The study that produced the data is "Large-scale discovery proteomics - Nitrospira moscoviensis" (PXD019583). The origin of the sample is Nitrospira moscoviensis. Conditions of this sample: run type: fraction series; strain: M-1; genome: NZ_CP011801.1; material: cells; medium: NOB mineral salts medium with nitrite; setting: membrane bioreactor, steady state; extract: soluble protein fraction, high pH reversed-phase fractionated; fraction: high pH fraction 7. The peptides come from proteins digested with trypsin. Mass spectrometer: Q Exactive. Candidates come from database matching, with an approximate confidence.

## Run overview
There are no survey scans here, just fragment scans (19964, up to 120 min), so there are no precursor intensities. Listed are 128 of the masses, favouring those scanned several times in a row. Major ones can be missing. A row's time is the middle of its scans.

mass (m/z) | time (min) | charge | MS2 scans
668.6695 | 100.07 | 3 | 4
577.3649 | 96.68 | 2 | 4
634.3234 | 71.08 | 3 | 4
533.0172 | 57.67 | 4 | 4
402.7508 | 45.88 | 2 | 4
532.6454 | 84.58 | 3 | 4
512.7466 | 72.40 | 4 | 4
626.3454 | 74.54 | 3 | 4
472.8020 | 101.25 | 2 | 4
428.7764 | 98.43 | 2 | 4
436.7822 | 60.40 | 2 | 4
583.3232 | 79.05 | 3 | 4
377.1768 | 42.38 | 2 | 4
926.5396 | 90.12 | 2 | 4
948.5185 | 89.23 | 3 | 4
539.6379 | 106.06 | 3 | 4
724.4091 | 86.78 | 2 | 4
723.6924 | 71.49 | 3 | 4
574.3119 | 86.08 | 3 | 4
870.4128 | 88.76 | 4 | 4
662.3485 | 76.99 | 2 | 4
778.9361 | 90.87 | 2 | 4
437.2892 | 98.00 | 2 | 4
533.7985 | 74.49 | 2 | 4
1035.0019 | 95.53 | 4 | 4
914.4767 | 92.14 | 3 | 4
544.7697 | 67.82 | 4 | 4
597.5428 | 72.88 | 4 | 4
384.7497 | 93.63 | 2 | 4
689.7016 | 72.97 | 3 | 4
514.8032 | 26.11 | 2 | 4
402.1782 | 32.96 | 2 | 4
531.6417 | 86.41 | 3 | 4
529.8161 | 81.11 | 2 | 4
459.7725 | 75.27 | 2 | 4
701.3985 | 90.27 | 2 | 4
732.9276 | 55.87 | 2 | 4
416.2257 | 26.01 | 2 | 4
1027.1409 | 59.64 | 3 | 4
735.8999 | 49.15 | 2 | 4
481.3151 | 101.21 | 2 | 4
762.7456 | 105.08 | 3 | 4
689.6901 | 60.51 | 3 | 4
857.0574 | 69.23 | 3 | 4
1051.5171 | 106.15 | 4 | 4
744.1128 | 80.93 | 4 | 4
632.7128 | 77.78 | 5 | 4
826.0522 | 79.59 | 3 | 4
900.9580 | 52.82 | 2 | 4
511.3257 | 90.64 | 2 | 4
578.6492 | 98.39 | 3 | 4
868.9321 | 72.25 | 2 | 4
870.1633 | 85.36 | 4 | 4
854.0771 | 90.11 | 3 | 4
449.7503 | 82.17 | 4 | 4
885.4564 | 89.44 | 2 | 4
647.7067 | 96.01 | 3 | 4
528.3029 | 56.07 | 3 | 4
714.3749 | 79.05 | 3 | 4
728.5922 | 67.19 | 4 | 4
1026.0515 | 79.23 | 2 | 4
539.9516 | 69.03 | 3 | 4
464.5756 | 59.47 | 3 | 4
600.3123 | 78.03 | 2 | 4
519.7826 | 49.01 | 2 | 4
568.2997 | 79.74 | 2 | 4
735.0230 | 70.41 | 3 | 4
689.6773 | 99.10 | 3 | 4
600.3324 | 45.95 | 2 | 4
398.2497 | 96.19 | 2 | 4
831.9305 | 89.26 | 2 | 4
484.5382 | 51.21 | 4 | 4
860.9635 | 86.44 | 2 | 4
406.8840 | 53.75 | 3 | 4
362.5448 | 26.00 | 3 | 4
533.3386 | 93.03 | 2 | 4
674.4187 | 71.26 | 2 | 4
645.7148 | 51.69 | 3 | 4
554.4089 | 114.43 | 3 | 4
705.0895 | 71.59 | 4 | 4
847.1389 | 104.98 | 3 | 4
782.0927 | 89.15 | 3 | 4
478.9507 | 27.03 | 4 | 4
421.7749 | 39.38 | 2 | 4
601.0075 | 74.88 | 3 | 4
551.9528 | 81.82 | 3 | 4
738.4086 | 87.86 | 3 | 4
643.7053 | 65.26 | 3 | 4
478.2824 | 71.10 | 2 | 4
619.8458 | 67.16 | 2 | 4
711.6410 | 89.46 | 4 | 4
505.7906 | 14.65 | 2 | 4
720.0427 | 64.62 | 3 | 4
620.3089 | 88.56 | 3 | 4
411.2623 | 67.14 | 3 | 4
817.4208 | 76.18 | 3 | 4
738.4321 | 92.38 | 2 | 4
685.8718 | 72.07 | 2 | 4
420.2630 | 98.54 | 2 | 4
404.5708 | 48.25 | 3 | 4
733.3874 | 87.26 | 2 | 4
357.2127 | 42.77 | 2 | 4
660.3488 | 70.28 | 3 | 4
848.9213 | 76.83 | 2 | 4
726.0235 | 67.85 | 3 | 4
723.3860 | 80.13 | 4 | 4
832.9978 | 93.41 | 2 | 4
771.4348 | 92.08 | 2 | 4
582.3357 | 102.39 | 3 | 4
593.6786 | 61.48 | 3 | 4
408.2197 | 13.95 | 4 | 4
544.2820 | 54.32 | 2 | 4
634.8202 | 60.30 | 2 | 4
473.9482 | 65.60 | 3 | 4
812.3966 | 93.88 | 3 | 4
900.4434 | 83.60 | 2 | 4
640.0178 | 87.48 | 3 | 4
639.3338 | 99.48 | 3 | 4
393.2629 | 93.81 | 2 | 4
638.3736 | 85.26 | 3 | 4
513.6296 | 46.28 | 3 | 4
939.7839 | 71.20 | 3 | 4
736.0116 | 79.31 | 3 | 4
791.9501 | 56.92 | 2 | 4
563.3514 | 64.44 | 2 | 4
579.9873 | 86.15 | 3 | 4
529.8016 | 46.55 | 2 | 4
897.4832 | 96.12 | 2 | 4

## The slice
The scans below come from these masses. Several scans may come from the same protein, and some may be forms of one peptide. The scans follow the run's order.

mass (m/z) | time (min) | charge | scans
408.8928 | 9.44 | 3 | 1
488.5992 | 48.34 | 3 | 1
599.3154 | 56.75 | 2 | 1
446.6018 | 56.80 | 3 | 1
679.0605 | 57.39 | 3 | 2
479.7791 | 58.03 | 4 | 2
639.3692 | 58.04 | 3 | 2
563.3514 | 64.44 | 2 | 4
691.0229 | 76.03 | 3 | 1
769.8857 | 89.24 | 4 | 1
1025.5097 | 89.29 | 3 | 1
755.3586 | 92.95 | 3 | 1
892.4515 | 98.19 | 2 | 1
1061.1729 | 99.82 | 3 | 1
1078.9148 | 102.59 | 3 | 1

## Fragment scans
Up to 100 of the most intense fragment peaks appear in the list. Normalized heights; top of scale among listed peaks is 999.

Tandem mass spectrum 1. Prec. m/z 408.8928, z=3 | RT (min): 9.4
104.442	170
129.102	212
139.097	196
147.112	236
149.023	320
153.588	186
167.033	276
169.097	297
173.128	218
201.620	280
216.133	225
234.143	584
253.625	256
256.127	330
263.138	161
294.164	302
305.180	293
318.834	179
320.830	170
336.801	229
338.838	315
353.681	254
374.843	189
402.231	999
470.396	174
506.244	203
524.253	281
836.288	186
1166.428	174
Peak annotations:
y1-H2O 129.102
y1 147.112
internal PA 169.097
y4^2 201.620
y2-H2O 216.133
y2 234.143
b4-H2O^2 253.625
internal PAS 256.127
b2 294.164
y3 305.180
b6-H2O^2 353.681
y4 402.231
b4-H2O 506.244
b4 524.253
Assignment: RHETVTVPASK, 99%

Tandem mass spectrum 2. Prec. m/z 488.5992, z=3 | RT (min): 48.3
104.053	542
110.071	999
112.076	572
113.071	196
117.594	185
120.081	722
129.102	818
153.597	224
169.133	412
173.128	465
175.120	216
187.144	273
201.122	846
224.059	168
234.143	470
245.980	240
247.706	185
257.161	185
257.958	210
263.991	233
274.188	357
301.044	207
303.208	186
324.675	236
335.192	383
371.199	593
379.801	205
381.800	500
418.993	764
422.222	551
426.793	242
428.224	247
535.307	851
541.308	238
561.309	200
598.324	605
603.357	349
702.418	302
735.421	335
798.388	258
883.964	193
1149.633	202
Peak annotations:
imm(M) 104.053
b2-NH3^2 120.081
y1-H2O 129.102
y2 234.143
y3 335.192
b3 371.199
y4 422.222
b4 428.224
y5 535.307
b5 541.308
b6 598.324
y7 735.421
b8-H2O 798.388
Assignment: VRN[+0.9840]GIGMSILSTSK, 85%

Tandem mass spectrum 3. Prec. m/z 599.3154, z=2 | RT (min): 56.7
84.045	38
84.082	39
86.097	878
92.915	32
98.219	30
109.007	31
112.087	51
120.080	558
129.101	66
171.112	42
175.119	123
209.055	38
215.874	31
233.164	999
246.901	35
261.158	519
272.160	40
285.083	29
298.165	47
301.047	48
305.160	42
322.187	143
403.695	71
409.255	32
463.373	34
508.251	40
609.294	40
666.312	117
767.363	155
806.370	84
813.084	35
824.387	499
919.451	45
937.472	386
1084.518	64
Peak annotations:
imm(E-H2O) 84.045
imm(L/I) 86.097
imm(R-NH3) 112.087
imm(F) 120.080
internal LG 171.112
y1 175.119
a2 233.164
b2 261.158
internal LGT 272.160
y2-NH3 305.160
y2 322.187
y8-H2O^2 403.695
y4 508.251
y5 609.294
y6 666.312
y7 767.363
y8-H2O 806.370
y8 824.387
y9-H2O 919.451
y9 937.472
Assignment: IFLGTGTGEFR, 99%

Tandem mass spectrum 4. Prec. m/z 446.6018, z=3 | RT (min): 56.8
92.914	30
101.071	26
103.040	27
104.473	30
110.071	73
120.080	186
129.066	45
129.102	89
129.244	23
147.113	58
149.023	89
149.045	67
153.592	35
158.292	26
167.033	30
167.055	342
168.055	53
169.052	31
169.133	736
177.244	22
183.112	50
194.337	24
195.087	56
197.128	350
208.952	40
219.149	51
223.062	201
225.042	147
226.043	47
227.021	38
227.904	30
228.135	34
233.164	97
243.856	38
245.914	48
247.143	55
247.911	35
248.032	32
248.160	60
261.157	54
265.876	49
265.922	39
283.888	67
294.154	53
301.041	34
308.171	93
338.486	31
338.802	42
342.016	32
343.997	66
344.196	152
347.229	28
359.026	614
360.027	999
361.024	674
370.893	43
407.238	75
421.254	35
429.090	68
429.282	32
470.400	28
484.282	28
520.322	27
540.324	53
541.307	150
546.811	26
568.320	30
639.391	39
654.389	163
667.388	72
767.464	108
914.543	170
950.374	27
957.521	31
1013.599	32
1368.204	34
Peak annotations:
a2 101.071
imm(H) 110.071
imm(F) 120.080
b2 129.066
y1-H2O 129.102
y1 147.113
b3 228.135
y2 248.160
y3 347.229
y10^3 370.893
y4 484.282
y5 541.307
y6 654.389
y7 767.464
y8 914.543
y9 1013.599
Assignment: AGVPVFIIGHVTK, 90%

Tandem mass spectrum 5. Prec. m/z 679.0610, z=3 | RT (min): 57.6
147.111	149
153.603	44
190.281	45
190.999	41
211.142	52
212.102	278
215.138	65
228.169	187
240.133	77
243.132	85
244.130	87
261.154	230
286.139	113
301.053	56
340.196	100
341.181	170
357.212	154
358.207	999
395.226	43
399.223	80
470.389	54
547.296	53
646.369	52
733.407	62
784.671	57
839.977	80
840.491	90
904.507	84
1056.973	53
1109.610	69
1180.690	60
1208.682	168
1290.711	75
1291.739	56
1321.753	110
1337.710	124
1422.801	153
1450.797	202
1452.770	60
Peak annotations:
y1 147.111
b2-NH3 211.142
internal PN 212.102
internal EL-CO 215.138
b2 228.169
internal EL 243.132
y2-NH3 244.130
y2 261.154
y3-H2O 340.196
y3-NH3 341.181
b3 357.212
y3 358.207
y15^2 839.977
y16^2 904.507
Assignment: VKELVAQPIRDAIMIPNK, 90%

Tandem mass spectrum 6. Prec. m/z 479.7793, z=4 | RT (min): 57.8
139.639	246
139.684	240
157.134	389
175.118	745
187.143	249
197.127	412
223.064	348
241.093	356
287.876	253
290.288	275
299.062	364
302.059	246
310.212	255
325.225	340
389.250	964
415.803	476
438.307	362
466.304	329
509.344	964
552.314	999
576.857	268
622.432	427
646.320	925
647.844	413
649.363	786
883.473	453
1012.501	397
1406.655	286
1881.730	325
Peak annotations:
a2 157.134
y1 175.118
b4-NH3^2 197.127
internal PVI 310.212
internal KPV 325.225
y3 389.250
internal LKPV 438.307
b5 509.344
y4 552.314
b6 622.432
internal PGKESF 646.320
y11^2 647.844
y5 649.363
y7 883.473
y8 1012.501
Assignment: ALKPVIPGKESFPYTLR, 99%

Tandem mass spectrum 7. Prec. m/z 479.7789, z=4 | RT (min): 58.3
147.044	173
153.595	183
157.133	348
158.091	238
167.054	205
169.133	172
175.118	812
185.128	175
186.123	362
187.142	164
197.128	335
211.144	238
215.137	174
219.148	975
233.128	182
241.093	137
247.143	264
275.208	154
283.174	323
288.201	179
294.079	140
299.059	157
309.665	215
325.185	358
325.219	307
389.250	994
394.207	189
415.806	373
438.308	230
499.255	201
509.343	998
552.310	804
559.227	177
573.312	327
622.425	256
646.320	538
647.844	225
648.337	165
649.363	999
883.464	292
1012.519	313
The same precursor as scan 6 and at about the same time. Shared peaks include that scan's b5, b6, y1, y3, y4, y5, y7 and y11^2.
Peak annotations:
a2 157.133
y1-NH3 158.091
y1 175.118
b2 185.128
y3-H2O^2 186.123
internal TL-CO 187.142
b4-NH3^2 197.128
internal IP 211.144
internal TL 215.137
internal PGK 283.174
y2 288.201
y5^2 325.185
y3 389.250
internal LKPV 438.308
b5 509.343
y4 552.310
b6 622.425
internal PGKESF 646.320
y11^2 647.844
y5 649.363
y7 883.464
Assignment: ALKPVIPGKESFPYTLR, 99%

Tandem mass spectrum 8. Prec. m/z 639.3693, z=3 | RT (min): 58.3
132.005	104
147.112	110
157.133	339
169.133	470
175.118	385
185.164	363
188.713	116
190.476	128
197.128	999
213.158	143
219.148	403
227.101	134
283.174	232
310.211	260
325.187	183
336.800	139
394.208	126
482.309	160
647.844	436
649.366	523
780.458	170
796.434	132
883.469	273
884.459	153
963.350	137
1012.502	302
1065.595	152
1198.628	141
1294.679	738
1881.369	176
The same neutral mass as scan 7, at another charge and at about the same time. The peaks in common include that scan's y1, y5, y5^2, y7 and y11^2.
Peak annotations:
a2 157.133
y1 175.118
internal VI-CO 185.164
b4-NH3^2 197.128
internal VI 213.158
internal PGK 283.174
internal PVI 310.211
y5^2 325.187
y11^2 647.844
y5 649.366
y6 796.434
y7 883.469
y8 1012.502
y11 1294.679
Assignment: ALKPVIPGKESFPYTLR, 90%

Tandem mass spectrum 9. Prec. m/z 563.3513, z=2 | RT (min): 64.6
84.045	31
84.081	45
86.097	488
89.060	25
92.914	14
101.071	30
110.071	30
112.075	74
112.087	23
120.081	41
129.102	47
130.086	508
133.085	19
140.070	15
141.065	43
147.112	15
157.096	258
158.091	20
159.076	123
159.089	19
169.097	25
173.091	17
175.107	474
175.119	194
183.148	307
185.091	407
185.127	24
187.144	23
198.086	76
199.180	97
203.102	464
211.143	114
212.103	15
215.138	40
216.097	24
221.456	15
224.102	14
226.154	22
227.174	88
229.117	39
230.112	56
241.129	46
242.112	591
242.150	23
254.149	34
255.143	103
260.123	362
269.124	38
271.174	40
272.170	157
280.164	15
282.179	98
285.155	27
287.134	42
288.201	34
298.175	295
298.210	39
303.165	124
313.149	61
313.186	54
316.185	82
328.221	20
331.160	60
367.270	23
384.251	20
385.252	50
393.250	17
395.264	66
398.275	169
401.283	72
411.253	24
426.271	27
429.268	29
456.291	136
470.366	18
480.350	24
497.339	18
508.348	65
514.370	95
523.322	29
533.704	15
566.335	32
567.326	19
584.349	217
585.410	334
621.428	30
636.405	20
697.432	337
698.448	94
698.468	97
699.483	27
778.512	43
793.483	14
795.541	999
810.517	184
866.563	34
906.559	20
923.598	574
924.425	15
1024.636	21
Peak annotations:
imm(Q-NH3) 84.045
imm(L/I) 86.097
imm(Q) 101.071
imm(R-NH3) 112.087
y1-NH3 158.091
a2 175.107
y1 175.119
internal LP-CO 183.148
b2-H2O 185.091
internal AL 185.127
internal TL-CO 187.144
internal LL-CO 199.180
b2 203.102
internal LP 211.143
internal TL 215.138
internal LL 227.174
internal LQ 242.150
y2-NH3 255.143
y2 272.170
internal ALP 282.179
b3-H2O 298.175
internal LQA 313.186
b3 316.185
internal TLL 328.221
y3 385.252
internal LLQA 426.271
b4 429.268
y4 456.291
y5-NH3 567.326
y5 584.349
y6 697.432
y7-NH3 793.483
y7 810.517
y8 923.598
Assignment: TTLLLQALPR, 99%
Looks chimeric with: TTGAPIALLIR [z=2] - b3 260.123, y2 288.201, b4 331.160, y3 401.283, y4 514.370, y7 795.541

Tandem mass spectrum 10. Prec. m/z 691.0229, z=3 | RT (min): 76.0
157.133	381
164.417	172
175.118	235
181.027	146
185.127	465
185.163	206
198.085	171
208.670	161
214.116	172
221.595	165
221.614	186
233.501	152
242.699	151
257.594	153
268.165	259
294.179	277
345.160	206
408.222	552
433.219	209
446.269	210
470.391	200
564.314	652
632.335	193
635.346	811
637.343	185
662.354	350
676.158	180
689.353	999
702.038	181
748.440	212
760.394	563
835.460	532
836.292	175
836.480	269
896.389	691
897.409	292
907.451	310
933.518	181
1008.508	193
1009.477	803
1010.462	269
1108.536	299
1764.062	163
Peak annotations:
a2 157.133
b2 185.127
internal VN 214.116
y2 294.179
b3 345.160
y3 408.222
y5 564.314
y6 635.346
y7 748.440
y8 835.460
b8 896.389
b9 1009.477
b10 1108.536
Assignment: IAC[+57.0215]EIHDGLVQSLAGVNFK, 99%

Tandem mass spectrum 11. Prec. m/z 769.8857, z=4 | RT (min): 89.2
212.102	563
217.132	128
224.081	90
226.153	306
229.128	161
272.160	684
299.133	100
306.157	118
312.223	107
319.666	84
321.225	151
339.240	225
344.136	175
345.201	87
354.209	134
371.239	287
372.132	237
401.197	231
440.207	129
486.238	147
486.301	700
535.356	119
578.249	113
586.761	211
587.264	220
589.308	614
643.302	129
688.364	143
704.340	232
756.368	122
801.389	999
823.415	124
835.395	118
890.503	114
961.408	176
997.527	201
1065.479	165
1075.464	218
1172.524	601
Peak annotations:
internal PN 212.102
b3 272.160
internal PSN 299.133
y3-NH3 354.209
y3 371.239
internal PNC[+57.0215] 372.132
y7^2 401.197
y10-NH3^2 578.249
y10^2 586.761
y10^2 M+1 587.264
y5 589.308
y11^2 643.302
y6 704.340
y7 801.389
y9 1075.464
y10 1172.524
Assignment: SLALQGADILC[+57.0215]HPSNLVLPNC[+57.0215]PDSMPVR with an M+2 precursor, 85%

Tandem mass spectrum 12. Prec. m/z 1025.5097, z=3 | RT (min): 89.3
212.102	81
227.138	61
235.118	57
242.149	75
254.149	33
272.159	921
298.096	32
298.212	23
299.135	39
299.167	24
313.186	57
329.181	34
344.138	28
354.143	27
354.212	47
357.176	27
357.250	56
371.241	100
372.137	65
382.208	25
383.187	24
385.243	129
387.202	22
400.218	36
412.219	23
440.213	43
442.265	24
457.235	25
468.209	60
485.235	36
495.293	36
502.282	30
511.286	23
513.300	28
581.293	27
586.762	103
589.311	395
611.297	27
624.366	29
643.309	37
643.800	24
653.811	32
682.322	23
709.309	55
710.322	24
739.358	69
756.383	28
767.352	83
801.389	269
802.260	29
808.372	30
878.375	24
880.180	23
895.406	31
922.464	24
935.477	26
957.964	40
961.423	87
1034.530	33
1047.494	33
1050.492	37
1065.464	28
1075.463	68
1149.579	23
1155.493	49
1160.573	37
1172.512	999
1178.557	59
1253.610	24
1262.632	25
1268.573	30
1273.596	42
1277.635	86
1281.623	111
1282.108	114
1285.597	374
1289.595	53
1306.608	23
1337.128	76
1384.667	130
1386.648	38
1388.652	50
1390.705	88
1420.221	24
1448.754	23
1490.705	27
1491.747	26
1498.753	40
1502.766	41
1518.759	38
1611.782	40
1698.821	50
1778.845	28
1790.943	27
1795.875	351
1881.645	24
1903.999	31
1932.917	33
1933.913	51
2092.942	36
Peak annotations:
internal PN 212.102
internal HP 235.118
internal LQ 242.149
b3-H2O 254.149
b3 272.159
internal C[+57.0215]H 298.096
internal LAL 298.212
internal PSN 299.135
internal LQG 299.167
internal ALQ 313.186
y3-NH3 354.212
internal GADI 357.176
a4 357.250
y3 371.241
b4 385.243
internal ILC[+57.0215] 387.202
internal PSNL 412.219
b5-H2O 495.293
y4 502.282
internal PSNLV 511.286
b5 513.300
y10^2 586.762
y5 589.311
internal PSNLVL 624.366
y11^2 643.309
b8-NH3 739.358
b8 756.383
y7 801.389
y17-H2O^2 957.964
y8 961.423
y9 1075.463
y10-NH3 1155.493
y10 1172.512
y11-NH3 1268.573
y23^2 1281.623
y11 1285.597
y24-NH3^2 1337.128
y12 1384.667
y14 1611.782
y15 1698.821
y16-NH3 1778.845
y16 1795.875
y17 1932.917
y17 M+1 1933.913
y18 2092.942
Assignment: SLALQGADILC[+57.0215]HPSNLVLPNC[+57.0215]PDSMPVR, 99%

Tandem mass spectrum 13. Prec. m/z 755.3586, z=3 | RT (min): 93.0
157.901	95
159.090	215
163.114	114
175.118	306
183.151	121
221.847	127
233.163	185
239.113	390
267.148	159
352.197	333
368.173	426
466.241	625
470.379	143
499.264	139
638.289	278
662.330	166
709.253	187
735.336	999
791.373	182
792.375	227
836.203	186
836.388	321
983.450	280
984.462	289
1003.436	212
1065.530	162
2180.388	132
Peak annotations:
y1 175.118
b2 239.113
b3 352.197
y7^2 368.173
y4 466.241
b4 499.264
y6 638.289
b5 662.330
y7 735.336
b6 791.373
y8 836.388
y9 983.450
y9 M+1 984.462
b8-H2O 1003.436
Assignment: THLFYEETLFFTPGDSGFR, 99%

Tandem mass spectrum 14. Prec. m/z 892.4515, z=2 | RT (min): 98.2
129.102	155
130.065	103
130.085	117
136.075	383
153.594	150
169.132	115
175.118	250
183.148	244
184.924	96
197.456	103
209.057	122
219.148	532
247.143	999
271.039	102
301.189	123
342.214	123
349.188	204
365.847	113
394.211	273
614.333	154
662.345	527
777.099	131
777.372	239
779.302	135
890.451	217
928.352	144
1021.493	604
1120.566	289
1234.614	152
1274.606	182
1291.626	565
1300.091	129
Peak annotations:
y1 175.118
a2 219.148
b2 247.143
b3 394.211
y6 662.345
y7 777.372
y8 890.451
y9 1021.493
y10 1120.566
y11 1234.614
y12-NH3 1274.606
y12 1291.626
Assignment: VFFVGNVMIDSLEASR, 99%

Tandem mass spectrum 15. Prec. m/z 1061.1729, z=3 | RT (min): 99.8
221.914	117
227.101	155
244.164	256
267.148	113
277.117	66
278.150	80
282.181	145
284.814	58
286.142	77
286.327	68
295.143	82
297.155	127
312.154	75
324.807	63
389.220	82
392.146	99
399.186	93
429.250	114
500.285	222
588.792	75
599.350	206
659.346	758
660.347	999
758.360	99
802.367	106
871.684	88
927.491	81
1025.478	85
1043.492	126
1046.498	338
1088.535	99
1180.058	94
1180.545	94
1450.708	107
Peak annotations:
a2 267.148
y2 278.150
internal DLG 286.142
b2 295.143
internal PDV 312.154
internal FED 392.146
internal SPDV 399.186
y6-H2O 660.347
y23^2 1180.058
Assignment: FFEDLGIPSPDVSLDVGSGSHAFQTAEVMK with an M+1 precursor, 45%; else FFEDLGIPSPDVSLDVGSGSHAFQ[+0.9840]TAEVMK, 15%

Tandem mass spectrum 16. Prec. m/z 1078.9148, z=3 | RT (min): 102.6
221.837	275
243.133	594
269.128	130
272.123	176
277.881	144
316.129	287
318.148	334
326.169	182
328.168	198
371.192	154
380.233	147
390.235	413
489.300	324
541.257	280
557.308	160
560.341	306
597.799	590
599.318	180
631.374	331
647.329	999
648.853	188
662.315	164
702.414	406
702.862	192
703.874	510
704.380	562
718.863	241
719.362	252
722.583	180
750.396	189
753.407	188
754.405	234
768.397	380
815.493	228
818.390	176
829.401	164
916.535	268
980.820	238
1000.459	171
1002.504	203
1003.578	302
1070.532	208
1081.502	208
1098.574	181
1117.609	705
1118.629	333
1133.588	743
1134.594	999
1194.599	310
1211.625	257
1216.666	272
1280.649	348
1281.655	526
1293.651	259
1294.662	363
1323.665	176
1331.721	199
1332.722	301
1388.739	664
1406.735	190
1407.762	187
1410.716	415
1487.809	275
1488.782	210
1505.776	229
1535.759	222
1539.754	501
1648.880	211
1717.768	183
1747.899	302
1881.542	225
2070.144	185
Peak annotations:
b2 243.133
internal VGD 272.123
internal EPV 326.169
internal PVM 328.168
internal VVGD 371.192
y4 390.235
y5 489.300
y6 560.341
y7 631.374
b11^2 662.315
y8 702.414
b12^2 718.863
b12^2 M+1 719.362
b13^2 768.397
y9 815.493
y10 916.535
y11 1003.578
y12 1117.609
y13 1216.666
y14 1331.721
y14 M+1 1332.722
y15 1388.739
y16 1487.809
b13 1535.759
b14 1648.880
Assignment: IEPVMEQQRPDLVLVVGDVNSTLAAAVTAAK, 99%

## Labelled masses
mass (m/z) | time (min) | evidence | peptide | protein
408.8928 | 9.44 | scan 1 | RHETVTVPASK | rpsH
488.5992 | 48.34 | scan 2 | VRN[+0.9840]GIGMSILSTSK | rpsH
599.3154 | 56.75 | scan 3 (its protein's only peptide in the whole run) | IFLGTGTGEFR | VCBS repeat-containing protein (A0A0K2G745) (rests on one peptide)
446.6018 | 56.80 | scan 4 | AGVPVFIIGHVTK | radA
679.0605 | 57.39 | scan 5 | VKELVAQPIRDAIMIPNK | pnp
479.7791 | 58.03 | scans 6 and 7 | ALKPVIPGKESFPYTLR | pnp
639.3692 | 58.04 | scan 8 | ALKPVIPGKESFPYTLR | pnp
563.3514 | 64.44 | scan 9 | TTLLLQALPR | radA
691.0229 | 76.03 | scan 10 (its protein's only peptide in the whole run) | IAC[+57.0215]EIHDGLVQSLAGVNFK | Putative Histidine kinase with N-terminal NAD-binding region (A0A0K2G6J5) (rests on one peptide)
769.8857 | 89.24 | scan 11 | SLALQGADILC[+57.0215]HPSNLVLPNC[+57.0215]PDSMPVR with an M+2 precursor | Putative N-carbamoyl-D-amino acid hydrolase (A0A0K2GHA1)
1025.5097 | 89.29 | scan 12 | SLALQGADILC[+57.0215]HPSNLVLPNC[+57.0215]PDSMPVR | Putative N-carbamoyl-D-amino acid hydrolase (A0A0K2GHA1)
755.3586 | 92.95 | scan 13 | THLFYEETLFFTPGDSGFR | Putative N-carbamoyl-D-amino acid hydrolase (A0A0K2GHA1)
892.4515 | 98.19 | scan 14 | VFFVGNVMIDSLEASR | UDP-N-acetylglucosamine 2-epimerase-like protein (A0A0K2GFR0)
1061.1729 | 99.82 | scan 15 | FFEDLGIPSPDVSLDVGSGSHAFQTAEVMK with an M+1 precursor (only a guess) | UDP-N-acetylglucosamine 2-epimerase-like protein (A0A0K2GFR0), if the peptide is right
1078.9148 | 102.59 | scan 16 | IEPVMEQQRPDLVLVVGDVNSTLAAAVTAAK | UDP-N-acetylglucosamine 2-epimerase-like protein (A0A0K2GFR0)

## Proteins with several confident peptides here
- Scans 1 and 2: 2 peptides of Small ribosomal subunit protein uS8 (rpsH, A0A0K2G9M0). These scans cover residues 20-30 and 96-109 of its 131 residues.
- Scans 4 and 9: 2 peptides of DNA repair protein RadA (radA, A0A0K2GBC9). These scans cover residues 101-110 and 204-216 of its 453 residues.
- Scans 5, 6, 7 and 8: 2 peptides of Polyribonucleotide nucleotidyltransferase (pnp, A0A0K2GJQ2). These scans cover residues 244-261 and 408-424 of its 705 residues.
- Scans 11, 12 and 13: 2 peptides of Putative N-carbamoyl-D-amino acid hydrolase (NITMOv2_3595, A0A0K2GHA1). These scans cover residues 110-128 and 153-180 of its 263 residues.
- Scans 14 and 16: 2 peptides of UDP-N-acetylglucosamine 2-epimerase-like protein (NITMOv2_3399, A0A0K2GFR0). These scans cover residues 79-109 and 165-180 of its 372 residues. Scan 15 may belong here too.